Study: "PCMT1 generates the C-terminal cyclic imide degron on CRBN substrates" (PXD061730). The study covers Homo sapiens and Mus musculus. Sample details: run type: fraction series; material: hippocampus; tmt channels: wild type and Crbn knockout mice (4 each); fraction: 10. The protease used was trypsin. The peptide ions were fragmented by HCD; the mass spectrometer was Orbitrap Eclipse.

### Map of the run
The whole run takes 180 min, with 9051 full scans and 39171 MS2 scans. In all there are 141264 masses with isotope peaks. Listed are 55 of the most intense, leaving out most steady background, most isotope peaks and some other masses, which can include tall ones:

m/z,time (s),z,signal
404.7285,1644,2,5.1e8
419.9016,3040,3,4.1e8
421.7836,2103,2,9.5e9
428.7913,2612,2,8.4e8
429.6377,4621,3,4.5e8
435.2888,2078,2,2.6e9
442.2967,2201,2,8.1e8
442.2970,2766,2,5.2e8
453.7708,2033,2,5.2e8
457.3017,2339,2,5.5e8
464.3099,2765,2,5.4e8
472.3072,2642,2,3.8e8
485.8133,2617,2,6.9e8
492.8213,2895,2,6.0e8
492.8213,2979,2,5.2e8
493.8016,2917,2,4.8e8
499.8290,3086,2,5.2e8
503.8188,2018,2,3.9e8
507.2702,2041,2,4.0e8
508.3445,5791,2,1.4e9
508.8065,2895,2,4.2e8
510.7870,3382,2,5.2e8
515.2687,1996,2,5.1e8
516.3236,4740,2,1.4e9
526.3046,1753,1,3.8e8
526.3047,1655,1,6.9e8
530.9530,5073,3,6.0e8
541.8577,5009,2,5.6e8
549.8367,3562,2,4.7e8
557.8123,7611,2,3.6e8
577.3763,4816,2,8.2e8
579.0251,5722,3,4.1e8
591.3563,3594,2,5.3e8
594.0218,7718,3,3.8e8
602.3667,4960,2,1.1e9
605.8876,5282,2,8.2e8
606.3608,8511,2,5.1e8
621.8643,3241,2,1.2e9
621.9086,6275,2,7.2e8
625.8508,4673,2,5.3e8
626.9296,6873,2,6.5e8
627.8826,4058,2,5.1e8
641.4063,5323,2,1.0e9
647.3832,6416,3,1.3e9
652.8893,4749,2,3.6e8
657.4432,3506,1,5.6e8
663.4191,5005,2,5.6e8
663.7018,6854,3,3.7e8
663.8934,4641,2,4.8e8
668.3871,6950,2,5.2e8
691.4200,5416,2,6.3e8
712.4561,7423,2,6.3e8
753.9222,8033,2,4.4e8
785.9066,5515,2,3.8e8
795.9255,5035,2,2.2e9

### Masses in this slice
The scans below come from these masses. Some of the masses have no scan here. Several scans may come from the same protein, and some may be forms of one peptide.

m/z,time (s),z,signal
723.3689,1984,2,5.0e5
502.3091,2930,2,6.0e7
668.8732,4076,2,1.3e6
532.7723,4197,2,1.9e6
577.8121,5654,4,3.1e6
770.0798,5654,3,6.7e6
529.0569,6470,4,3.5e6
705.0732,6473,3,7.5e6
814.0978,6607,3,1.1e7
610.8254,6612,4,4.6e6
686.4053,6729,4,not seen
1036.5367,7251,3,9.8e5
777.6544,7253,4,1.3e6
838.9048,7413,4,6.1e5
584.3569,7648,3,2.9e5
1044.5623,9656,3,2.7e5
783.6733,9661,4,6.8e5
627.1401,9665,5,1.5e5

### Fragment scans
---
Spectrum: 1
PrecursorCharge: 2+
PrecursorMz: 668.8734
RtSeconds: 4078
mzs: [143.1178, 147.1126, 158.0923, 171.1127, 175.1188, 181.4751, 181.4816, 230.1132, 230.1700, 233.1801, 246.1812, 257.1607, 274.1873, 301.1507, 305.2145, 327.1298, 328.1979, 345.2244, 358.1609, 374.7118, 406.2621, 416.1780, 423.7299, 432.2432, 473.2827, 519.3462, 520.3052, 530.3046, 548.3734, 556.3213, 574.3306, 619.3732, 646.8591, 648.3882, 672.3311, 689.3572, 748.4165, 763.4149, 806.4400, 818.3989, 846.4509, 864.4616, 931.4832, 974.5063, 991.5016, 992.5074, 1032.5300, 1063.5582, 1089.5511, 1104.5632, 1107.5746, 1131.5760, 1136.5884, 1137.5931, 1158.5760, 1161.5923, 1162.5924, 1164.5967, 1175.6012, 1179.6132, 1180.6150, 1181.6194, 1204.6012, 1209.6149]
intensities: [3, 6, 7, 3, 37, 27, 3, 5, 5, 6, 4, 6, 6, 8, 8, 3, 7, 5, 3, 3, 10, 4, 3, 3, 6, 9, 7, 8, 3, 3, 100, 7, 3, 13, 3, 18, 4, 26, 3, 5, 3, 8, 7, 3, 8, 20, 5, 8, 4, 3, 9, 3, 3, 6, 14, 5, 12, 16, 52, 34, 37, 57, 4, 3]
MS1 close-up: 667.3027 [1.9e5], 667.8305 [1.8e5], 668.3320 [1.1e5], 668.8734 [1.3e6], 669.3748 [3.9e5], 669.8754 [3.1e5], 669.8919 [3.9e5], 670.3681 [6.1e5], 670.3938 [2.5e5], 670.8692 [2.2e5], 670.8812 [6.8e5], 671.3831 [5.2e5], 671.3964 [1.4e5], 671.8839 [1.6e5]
Ion assignments:
* 175.1188 = y1
* 274.1873 = y2
* 345.2244 = y3
* 473.2827 = y4
* 574.3306 = y5
* 689.3572 = y6
* 818.3989 = y7
* 931.4832 = y8
* 406.2621 = b1
* 519.3462 = b2
* 648.3882 = b3
* 763.4149 = b4
* 864.4616 = b5
* 1063.5582 = b7
* 158.0923 = y1-NH3
* 257.1607 = y2-NH3
* 328.1979 = y3-NH3
* 556.3213 = y5-H2O
* 672.3311 = y6-NH3
* 846.4509 = b5-H2O
* 974.5063 = b6-H2O
* 143.1178 = internal AV-CO
* 171.1127 = internal AV
* 230.1132 = internal TQ
* 301.1507 = internal TQA
* 358.1609 = internal LED
* 416.1780 = internal DTQA
* 305.2145 = tag ion
Top candidate: [TMTpro]-TLEDTQAVR (high)

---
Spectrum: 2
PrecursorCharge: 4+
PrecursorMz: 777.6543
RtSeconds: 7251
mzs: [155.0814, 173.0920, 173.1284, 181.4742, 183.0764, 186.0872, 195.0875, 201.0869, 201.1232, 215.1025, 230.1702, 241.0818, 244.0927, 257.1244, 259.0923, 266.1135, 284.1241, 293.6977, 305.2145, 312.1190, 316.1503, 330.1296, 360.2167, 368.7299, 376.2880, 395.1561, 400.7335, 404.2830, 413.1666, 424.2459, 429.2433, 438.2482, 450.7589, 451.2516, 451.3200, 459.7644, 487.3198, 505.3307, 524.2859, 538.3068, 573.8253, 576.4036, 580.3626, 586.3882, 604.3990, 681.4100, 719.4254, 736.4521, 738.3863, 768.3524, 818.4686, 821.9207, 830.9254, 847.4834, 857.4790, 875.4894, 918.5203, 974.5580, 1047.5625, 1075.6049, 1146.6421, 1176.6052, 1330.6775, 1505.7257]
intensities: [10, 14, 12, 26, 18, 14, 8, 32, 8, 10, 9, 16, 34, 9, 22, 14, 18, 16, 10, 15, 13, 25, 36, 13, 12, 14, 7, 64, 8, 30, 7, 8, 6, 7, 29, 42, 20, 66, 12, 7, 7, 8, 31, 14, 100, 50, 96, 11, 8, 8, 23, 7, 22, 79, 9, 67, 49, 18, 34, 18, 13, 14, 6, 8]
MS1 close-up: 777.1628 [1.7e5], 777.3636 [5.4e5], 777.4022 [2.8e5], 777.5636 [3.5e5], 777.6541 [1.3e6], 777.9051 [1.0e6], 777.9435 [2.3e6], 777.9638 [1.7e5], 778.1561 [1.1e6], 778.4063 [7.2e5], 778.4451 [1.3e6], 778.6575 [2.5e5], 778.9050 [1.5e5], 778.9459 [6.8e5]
Ion assignments:
* 451.3200 = y1
* 580.3626 = y2
* 681.4100 = y3
* 818.4686 = y4
* 875.4894 = y5
* 438.2482 = y5++
* 974.5580 = y6
* 1075.6049 = y7
* 538.3068 = y7++
* 1146.6421 = y8
* 573.8253 = y8++
* 738.3863 = y11++
* 830.9254 = y13++
* 404.2830 = b1
* 505.3307 = b2
* 604.3990 = b3
* 719.4254 = b4
* 847.4834 = b5
* 918.5203 = b6
* 1047.5625 = b7
* 1176.6052 = b8
* 400.7335 = y4-H2O++
* 857.4790 = y5-H2O
* 429.2433 = y5-H2O++
* 821.9207 = y13-H2O++
* 487.3198 = b2-H2O
* 586.3882 = b3-H2O
* 1330.6775 = b10-H2O
* 376.2880 = a1
* 576.4036 = a3
* 155.0814 = internal AT-H2O
* 173.0920 = internal AT
* 173.1284 = internal TV-CO
* 183.0764 = internal AE-H2O
* 186.0872 = internal GQ
* 195.0875 = internal GH
* 201.0869 = internal AE
* 201.1232 = internal TV
* 215.1025 = internal VD
* 241.0818 = internal EE-H2O
* 244.0927 = internal DQ
* 257.1244 = internal GQA
* 259.0923 = internal EE
* 312.1190 = internal AEE-H2O
* 316.1503 = internal TVD
* 330.1296 = internal AEE
* 305.2145 = tag ion
Top candidate: [TMTpro]-VTVDQAEEATVGQAEEATVGHTEK[TMTpro] (high)

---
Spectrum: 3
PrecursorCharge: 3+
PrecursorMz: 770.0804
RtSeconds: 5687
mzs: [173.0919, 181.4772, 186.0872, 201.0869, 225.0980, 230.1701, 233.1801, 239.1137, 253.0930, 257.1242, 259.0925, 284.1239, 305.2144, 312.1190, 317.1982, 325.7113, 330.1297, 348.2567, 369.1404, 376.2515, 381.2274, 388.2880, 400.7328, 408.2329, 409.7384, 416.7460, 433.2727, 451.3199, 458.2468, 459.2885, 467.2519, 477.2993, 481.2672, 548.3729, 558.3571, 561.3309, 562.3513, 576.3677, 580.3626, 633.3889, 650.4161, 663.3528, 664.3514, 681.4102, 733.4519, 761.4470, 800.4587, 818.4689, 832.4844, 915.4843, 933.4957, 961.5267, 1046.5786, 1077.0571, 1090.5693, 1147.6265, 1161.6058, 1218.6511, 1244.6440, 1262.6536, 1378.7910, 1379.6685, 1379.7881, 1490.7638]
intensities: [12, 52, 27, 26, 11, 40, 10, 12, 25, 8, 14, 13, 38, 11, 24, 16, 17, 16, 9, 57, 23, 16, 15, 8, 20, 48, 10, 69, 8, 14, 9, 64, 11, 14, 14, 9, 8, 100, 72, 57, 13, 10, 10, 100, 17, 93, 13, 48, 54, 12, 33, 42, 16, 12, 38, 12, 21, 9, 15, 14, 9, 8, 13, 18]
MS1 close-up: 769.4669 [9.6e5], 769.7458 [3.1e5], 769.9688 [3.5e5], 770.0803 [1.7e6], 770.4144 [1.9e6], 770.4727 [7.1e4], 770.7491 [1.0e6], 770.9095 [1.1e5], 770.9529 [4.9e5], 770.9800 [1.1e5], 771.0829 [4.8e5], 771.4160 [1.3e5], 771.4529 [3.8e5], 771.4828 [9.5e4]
Ion assignments:
* 451.3199 = y1
* 580.3626 = y2
* 681.4102 = y3
* 818.4689 = y4
* 409.7384 = y4++
* 933.4957 = y5
* 467.2519 = y5++
* 1046.5786 = y6
* 1147.6265 = y7
* 376.2515 = b1
* 477.2993 = b2
* 576.3677 = b3
* 633.3889 = b4
* 761.4470 = b5
* 832.4844 = b6
* 961.5267 = b7
* 1090.5693 = b8
* 1161.6058 = b9
* 1262.6536 = b10
* 1490.7638 = b12
* 562.3513 = y2-H2O
* 800.4587 = y4-H2O
* 400.7328 = y4-H2O++
* 915.4843 = y5-H2O
* 458.2468 = y5-H2O++
* 459.2885 = b2-H2O
* 558.3571 = b3-H2O
* 1244.6440 = b10-H2O
* 348.2567 = a1
* 548.3729 = a3
* 733.4519 = a5
* 173.0919 = internal AT
* 186.0872 = internal GQ
* 201.0869 = internal AE
* 225.0980 = internal DH-CO
* 239.1137 = internal HT
* 253.0930 = internal DH
* 257.1242 = internal GQA
* 259.0925 = internal EE
* 312.1190 = internal AEE-H2O
* 330.1297 = internal AEE
* 305.2144 = tag ion
Top candidate: [TMTpro]-ATVGQAEEATIDHTEK[TMTpro] (high)

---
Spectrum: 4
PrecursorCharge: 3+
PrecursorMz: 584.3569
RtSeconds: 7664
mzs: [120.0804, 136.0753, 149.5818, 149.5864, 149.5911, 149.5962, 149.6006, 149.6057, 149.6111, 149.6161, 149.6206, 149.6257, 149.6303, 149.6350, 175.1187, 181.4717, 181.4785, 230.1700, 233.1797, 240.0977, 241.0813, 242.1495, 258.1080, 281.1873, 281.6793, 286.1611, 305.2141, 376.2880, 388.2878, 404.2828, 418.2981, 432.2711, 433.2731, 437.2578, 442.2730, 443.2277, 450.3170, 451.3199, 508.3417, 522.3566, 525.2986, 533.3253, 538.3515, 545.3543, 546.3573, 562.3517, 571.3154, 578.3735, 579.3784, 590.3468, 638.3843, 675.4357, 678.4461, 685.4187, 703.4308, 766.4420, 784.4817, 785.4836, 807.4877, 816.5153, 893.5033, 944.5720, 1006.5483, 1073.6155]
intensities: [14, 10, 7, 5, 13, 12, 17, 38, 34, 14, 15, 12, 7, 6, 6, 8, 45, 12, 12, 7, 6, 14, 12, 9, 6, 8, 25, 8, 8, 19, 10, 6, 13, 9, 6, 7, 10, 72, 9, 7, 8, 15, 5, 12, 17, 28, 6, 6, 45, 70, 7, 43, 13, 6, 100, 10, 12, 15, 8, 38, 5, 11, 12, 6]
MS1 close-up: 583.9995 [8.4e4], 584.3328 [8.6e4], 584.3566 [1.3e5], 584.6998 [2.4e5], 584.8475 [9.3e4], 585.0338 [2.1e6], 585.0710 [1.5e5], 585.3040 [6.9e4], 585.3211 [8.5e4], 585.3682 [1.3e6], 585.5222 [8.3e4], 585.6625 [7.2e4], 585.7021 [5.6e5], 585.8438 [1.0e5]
Ion assignments:
* 451.3199 = y1
* 579.3784 = y2
* 678.4461 = y3
* 807.4877 = y4
* 404.2828 = b1
* 533.3253 = b2
* 590.3468 = b3
* 703.4308 = b4
* 816.5153 = b5
* 944.5720 = b6
* 1073.6155 = b7
* 281.6793 = y2-NH3++
* 685.4187 = b4-H2O
* 376.2880 = a1
* 562.3517 = a3
* 675.4357 = a4
* 240.0977 = internal QE-H2O
* 242.1495 = internal LQ
* 258.1080 = internal QE
* 305.2141 = tag ion
Top candidate: [TMTpro]-VEGILQEVQK[TMTpro] (high)

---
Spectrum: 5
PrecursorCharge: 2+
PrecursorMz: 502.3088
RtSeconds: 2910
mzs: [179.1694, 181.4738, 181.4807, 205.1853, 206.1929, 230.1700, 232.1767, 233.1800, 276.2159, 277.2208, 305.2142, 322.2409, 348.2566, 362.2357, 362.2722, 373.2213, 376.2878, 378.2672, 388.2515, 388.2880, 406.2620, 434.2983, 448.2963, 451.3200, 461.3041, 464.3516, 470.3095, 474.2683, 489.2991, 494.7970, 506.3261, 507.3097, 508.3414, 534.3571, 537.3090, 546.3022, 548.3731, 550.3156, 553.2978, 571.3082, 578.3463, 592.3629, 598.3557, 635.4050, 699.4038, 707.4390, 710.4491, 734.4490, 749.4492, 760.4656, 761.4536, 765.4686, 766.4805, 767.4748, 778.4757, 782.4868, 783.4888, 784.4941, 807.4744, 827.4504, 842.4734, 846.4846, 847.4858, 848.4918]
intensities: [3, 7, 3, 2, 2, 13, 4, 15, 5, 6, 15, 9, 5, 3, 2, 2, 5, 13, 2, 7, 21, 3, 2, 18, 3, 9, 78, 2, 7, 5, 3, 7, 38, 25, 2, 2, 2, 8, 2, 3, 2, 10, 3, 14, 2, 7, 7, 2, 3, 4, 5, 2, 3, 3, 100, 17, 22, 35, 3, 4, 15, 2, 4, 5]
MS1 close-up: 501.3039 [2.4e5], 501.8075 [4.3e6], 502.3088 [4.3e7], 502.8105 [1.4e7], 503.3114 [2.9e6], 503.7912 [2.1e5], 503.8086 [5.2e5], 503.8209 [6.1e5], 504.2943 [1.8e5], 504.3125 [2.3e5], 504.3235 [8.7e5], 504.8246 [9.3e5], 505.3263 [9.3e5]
Ion assignments: none made
Top candidate: no peptide assigned

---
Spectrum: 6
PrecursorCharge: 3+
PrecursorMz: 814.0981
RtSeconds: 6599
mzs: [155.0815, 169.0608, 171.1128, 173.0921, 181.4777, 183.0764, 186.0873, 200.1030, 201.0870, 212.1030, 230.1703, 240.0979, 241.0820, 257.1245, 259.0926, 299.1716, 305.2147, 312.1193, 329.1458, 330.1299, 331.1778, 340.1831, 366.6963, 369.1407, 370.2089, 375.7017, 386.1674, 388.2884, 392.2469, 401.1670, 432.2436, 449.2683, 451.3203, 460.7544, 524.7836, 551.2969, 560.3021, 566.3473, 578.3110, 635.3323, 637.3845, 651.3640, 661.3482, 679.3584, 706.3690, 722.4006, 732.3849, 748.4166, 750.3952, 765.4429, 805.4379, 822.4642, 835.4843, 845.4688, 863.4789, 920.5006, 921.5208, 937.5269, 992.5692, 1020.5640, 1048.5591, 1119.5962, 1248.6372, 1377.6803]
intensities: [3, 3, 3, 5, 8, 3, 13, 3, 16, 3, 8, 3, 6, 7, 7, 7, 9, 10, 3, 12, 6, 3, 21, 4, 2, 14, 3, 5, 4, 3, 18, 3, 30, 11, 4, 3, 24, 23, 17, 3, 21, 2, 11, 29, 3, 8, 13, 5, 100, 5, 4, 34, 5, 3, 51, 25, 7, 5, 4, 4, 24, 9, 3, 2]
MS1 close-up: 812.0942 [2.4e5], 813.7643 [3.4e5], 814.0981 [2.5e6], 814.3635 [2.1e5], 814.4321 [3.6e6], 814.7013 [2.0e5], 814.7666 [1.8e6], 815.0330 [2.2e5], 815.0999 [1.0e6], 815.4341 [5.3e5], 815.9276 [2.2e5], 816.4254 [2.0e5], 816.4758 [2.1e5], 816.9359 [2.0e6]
Ion assignments:
* 451.3203 = y1
* 566.3473 = y2
* 637.3845 = y3
* 765.4429 = y4
* 822.4642 = y5
* 992.5692 = y7
* 661.3482 = y10++
* 392.2469 = b1
* 449.2683 = b2
* 578.3110 = b3
* 679.3584 = b4
* 750.3952 = b5
* 863.4789 = b6
* 920.5006 = b7
* 1048.5591 = b8
* 1119.5962 = b9
* 1248.6372 = b10
* 1377.6803 = b11
* 748.4166 = y4-NH3
* 805.4379 = y5-NH3
* 560.3021 = b3-H2O
* 732.3849 = b5-H2O
* 845.4688 = b6-H2O
* 651.3640 = a4
* 722.4006 = a5
* 835.4843 = a6
* 1020.5640 = a8
* 155.0815 = internal TA-H2O
* 171.1128 = internal LG
* 173.0921 = internal TA
* 183.0764 = internal AE-H2O
* 186.0873 = internal GQ
* 200.1030 = internal QA
* 201.0870 = internal AE
* 241.0820 = internal EE-H2O
* 257.1245 = internal GQA
* 259.0926 = internal EE
* 299.1716 = internal LGQ
* 312.1193 = internal AEE-H2O
* 329.1458 = internal QAE
* 330.1299 = internal AEE
* 370.2089 = internal ALGQ
* 386.1674 = internal GQAE
* 401.1670 = internal AEEA
* 305.2147 = tag ion
Top candidate: [TMTpro]-SGETALGQAEEAAVGQADK[TMTpro] (high)

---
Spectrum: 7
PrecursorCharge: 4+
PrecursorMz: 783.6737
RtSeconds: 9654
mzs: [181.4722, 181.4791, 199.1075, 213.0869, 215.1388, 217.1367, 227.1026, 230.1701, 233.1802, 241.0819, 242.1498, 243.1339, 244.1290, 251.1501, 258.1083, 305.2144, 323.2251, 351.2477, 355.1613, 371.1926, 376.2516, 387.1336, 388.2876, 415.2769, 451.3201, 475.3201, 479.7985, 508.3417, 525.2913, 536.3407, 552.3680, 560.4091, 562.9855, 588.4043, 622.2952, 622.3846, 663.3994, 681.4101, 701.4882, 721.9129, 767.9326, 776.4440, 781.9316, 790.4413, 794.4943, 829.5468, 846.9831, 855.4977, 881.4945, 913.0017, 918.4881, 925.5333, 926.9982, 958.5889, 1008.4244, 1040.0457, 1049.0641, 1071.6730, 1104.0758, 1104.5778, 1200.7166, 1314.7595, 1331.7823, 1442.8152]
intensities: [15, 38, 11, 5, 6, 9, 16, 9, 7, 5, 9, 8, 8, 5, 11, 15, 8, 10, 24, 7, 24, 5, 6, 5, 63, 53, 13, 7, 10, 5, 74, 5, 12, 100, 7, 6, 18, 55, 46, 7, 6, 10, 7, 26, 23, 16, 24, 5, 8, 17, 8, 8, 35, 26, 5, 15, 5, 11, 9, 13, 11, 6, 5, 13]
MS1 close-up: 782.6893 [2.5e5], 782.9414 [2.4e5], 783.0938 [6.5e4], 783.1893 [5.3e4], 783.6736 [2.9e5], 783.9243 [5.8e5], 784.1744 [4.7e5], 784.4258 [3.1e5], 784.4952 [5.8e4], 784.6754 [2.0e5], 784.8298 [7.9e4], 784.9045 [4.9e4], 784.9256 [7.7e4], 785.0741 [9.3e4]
Ion assignments:
* 451.3201 = y1
* 552.3680 = y2
* 681.4101 = y3
* 794.4943 = y4
* 925.5333 = y5
* 376.2516 = b1
* 475.3201 = b2
* 588.4043 = b3
* 701.4882 = b4
* 829.5468 = b5
* 958.5889 = b6
* 1071.6730 = b7
* 1200.7166 = b8
* 1314.7595 = b9
* 1442.8152 = b10
* 790.4413 = b11++
* 846.9831 = b12++
* 926.9982 = b13++
* 1040.0457 = b15++
* 1104.0758 = b16++
* 663.3994 = y3-H2O
* 781.9316 = b11-NH3++
* 918.4881 = b13-NH3++
* 560.4091 = a3
* 199.1075 = internal PE-CO
* 215.1388 = internal EL-CO
* 227.1026 = internal PE
* 242.1498 = internal IQ
* 243.1339 = internal EL
* 251.1501 = internal HL
* 258.1083 = internal QE
* 355.1613 = internal PEQ
* 371.1926 = internal IQE
* 387.1336 = internal C[Carbamidomethyl]PE
* 305.2144 = tag ion
* 1104.5778 = b16++ 13C
Top candidate: [TMTpro]-AVIIQELENQHLC[Carbamidomethyl]PEQMLETK[TMTpro] (high)

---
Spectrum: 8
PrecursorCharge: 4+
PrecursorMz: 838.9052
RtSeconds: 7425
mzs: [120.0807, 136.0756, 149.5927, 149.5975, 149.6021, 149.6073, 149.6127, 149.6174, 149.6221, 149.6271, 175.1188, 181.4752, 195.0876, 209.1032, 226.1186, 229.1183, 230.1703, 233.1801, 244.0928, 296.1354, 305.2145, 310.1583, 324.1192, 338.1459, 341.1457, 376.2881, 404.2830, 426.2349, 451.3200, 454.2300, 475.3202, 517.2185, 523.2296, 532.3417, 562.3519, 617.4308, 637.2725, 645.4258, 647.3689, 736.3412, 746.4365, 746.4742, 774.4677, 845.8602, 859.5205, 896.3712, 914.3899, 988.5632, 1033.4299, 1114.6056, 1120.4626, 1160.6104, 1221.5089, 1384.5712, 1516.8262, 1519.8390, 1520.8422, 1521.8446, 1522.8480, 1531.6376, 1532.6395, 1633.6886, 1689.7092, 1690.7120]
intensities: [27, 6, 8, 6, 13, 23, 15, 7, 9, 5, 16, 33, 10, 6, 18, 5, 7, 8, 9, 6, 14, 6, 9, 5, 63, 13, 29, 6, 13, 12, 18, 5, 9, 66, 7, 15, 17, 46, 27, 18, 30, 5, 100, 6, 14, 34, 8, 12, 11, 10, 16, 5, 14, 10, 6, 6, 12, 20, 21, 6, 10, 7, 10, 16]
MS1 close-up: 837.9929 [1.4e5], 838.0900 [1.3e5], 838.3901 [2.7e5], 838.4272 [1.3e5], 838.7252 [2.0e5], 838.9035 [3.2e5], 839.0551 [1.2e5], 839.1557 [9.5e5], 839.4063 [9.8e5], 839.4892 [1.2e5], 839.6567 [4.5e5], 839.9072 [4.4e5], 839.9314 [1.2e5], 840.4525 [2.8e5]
Ion assignments:
* 175.1188 = y1
* 523.2296 = y4
* 637.2725 = y5
* 736.3412 = y6
* 896.3712 = y7
* 1033.4299 = y8
* 517.2185 = y8++
* 1120.4626 = y9
* 1221.5089 = y10
* 1384.5712 = y11
* 1531.6376 = y12
* 1689.7092 = y14
* 404.2830 = b1
* 475.3202 = b2
* 532.3417 = b3
* 645.4258 = b4
* 774.4677 = b5
* 1114.6056 = b8
* 376.2881 = a1
* 617.4308 = a4
* 746.4742 = a5
* 195.0876 = internal HG
* 209.1032 = internal AH
* 226.1186 = internal PQ
* 229.1183 = internal DL
* 244.0928 = internal QD
* 296.1354 = internal HGT
* 338.1459 = internal EAH
* 341.1457 = internal PQD
* 454.2300 = internal PQDL
* 120.0807 = Imm-F
* 136.0756 = Imm-Y
* 305.2145 = tag ion
* 1532.6395 = y12 13C
* 1690.7120 = y14 13C
Top candidate: [TMTpro]-VAGLEPQDLVEAHGTFYTSHC[Carbamidomethyl]VNTSC[Carbamidomethyl]R (high)

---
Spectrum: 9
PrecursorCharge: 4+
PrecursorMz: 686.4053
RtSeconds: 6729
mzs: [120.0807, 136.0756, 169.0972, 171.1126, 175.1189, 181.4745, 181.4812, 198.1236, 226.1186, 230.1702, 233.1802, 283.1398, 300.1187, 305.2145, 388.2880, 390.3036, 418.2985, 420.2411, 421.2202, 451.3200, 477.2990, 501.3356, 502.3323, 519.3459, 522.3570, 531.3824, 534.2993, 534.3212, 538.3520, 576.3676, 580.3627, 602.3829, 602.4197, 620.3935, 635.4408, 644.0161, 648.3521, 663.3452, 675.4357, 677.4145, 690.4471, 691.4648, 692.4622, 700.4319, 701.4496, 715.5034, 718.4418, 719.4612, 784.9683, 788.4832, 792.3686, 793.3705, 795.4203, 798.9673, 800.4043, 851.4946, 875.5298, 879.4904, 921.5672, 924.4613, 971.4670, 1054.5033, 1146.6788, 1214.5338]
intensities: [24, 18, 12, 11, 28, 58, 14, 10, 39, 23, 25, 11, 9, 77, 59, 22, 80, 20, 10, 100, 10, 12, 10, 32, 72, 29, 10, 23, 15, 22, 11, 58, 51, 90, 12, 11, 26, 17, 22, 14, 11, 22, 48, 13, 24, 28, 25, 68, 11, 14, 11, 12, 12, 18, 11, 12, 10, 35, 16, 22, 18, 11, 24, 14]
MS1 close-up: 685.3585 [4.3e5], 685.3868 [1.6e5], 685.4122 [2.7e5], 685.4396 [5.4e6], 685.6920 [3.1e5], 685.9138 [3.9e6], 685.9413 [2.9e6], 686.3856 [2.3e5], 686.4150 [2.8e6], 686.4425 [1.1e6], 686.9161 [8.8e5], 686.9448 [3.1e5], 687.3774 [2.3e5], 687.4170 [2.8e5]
Ion assignments:
* 451.3200 = y1
* 522.3570 = y2
* 635.4408 = y3
* 692.4622 = y4
* 921.5672 = y6
* 1146.6788 = y8
* 418.2985 = b1
* 519.3459 = b2
* 620.3935 = b3
* 719.4612 = b4
* 879.4904 = b5
* 798.9673 = b9++
* 675.4357 = y4-NH3
* 501.3356 = b2-H2O
* 602.3829 = b3-H2O
* 701.4496 = b4-H2O
* 390.3036 = a1
* 691.4648 = a4
* 851.4946 = a5
* 171.1126 = internal GL
* 198.1236 = internal PQ-CO
* 226.1186 = internal PQ
* 718.4418 = internal PTSK[TMTpro]
* 305.2145 = tag ion
Top candidate: [TMTpro]-LTTVC[Carbamidomethyl]PTSK[TMTpro]PQTQGLAK[TMTpro] (high)

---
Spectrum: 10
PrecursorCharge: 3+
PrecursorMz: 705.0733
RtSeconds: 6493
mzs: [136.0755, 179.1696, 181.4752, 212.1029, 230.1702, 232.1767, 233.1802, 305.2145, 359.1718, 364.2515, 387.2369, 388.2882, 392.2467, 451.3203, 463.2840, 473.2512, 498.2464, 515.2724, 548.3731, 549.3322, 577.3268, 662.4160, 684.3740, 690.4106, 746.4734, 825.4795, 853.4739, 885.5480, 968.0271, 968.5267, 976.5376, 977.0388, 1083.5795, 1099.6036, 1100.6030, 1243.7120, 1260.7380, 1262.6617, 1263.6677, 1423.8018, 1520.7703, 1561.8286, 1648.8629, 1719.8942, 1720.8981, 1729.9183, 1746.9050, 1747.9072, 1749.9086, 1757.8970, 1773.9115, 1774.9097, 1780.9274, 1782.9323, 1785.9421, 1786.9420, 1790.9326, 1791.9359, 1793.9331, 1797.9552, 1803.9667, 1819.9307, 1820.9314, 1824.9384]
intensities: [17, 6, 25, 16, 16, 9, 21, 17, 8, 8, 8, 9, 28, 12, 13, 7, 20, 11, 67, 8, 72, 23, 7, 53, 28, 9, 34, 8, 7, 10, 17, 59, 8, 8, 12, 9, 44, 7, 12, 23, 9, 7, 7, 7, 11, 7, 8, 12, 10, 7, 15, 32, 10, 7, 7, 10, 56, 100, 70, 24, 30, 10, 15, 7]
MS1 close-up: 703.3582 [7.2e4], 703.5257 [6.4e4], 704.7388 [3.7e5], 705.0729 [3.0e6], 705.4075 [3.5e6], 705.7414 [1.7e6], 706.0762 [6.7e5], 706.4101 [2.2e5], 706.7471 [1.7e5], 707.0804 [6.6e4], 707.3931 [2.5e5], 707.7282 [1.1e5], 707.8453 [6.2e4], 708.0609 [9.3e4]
Ion assignments:
* 451.3203 = y1
* 548.3731 = y2
* 746.4734 = y4
* 1260.7380 = y8
* 1423.8018 = y9
* 392.2467 = b1
* 463.2840 = b2
* 577.3268 = b3
* 690.4106 = b4
* 853.4739 = b5
* 684.3740 = b9++
* 885.5480 = y5-NH3
* 1243.7120 = y8-NH3
* 364.2515 = a1
* 549.3322 = a3
* 662.4160 = a4
* 825.4795 = a5
* 359.1718 = internal PNF
* 515.2724 = internal PNFR
* 136.0755 = Imm-Y
* 305.2145 = tag ion
Top candidate: [TMTpro]-SANIYPNFRPTPK[TMTpro] (high)

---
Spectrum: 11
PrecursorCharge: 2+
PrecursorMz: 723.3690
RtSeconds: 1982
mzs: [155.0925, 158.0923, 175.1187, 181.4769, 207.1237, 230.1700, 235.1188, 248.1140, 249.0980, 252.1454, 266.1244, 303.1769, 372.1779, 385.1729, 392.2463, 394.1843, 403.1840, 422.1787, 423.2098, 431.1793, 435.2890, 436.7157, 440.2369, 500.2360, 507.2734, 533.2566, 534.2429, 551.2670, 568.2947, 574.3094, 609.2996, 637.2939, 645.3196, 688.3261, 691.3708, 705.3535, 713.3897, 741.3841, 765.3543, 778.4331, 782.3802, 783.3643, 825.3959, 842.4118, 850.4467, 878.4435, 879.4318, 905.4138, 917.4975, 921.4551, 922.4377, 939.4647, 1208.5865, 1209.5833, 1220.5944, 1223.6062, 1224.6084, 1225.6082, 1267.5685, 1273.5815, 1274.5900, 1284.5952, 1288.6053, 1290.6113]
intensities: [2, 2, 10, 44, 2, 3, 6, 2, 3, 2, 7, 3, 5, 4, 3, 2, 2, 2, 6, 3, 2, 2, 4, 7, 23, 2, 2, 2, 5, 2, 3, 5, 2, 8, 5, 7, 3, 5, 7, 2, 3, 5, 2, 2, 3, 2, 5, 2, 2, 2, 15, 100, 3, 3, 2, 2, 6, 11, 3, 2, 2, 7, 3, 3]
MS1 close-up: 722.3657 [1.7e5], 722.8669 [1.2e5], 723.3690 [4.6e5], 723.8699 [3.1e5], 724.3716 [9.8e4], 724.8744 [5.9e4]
Ion assignments:
* 175.1187 = y1
* 303.1769 = y2
* 440.2369 = y3
* 568.2947 = y4
* 705.3535 = y5
* 842.4118 = y6
* 939.4647 = y7
* 392.2463 = b1
* 507.2734 = b2
* 741.3841 = b4
* 878.4435 = b5
* 158.0923 = y1-NH3
* 423.2098 = y3-NH3
* 551.2670 = y4-NH3
* 688.3261 = y5-NH3
* 922.4377 = y7-NH3
* 713.3897 = a4
* 850.4467 = a5
* 207.1237 = internal PH-CO
* 235.1188 = internal PH
* 266.1244 = internal HQ
* 372.1779 = internal PHH
* 394.1843 = internal QHQ
* 403.1840 = internal HHQ
* 500.2360 = internal PHHQ
* 637.2939 = internal PHHQH
* 765.3543 = internal PHHQHQ
Top candidate: [TMTpro]-SDPHHQHQR (high)

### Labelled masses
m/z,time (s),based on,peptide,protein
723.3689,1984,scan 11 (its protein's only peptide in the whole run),[TMTpro]-SDPHHQHQR,Ahcyl2 (rests on one peptide)
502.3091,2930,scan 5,no label,-
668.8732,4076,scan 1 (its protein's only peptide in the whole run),[TMTpro]-TLEDTQAVR,Wdr47 (rests on one peptide)
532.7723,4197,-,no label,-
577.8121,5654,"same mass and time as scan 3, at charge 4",[TMTpro]-ATVGQAEEATIDHTEK[TMTpro],Akap5
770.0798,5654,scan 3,[TMTpro]-ATVGQAEEATIDHTEK[TMTpro],Akap5
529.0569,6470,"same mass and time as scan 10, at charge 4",[TMTpro]-SANIYPNFRPTPK[TMTpro],Ndufb4
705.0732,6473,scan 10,[TMTpro]-SANIYPNFRPTPK[TMTpro],Ndufb4
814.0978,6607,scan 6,[TMTpro]-SGETALGQAEEAAVGQADK[TMTpro],Akap5
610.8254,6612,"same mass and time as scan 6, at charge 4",[TMTpro]-SGETALGQAEEAAVGQADK[TMTpro],Akap5
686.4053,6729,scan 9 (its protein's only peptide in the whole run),[TMTpro]-LTTVC[Carbamidomethyl]PTSK[TMTpro]PQTQGLAK[TMTpro],Src (rests on one peptide)
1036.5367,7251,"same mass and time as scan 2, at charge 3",[TMTpro]-VTVDQAEEATVGQAEEATVGHTEK[TMTpro],Akap5
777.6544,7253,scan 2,[TMTpro]-VTVDQAEEATVGQAEEATVGHTEK[TMTpro],Akap5
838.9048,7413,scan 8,[TMTpro]-VAGLEPQDLVEAHGTFYTSHC[Carbamidomethyl]VNTSC[Carbamidomethyl]R,Sirt2
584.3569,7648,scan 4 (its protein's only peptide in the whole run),[TMTpro]-VEGILQEVQK[TMTpro],Rfx5 (rests on one peptide)
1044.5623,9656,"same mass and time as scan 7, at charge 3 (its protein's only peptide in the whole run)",[TMTpro]-AVIIQELENQHLC[Carbamidomethyl]PEQMLETK[TMTpro],Thsd7a (rests on one peptide)
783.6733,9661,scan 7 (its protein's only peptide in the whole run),[TMTpro]-AVIIQELENQHLC[Carbamidomethyl]PEQMLETK[TMTpro],Thsd7a (rests on one peptide)
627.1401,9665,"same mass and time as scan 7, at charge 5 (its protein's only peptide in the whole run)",[TMTpro]-AVIIQELENQHLC[Carbamidomethyl]PEQMLETK[TMTpro],Thsd7a (rests on one peptide)

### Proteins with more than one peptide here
- Scans 2, 3 and 6: 3 peptides of A-kinase anchor protein 5 (Akap5, D3YVF0). These scans cover residues 299-317, 378-393 and 515-538 of its 745 residues.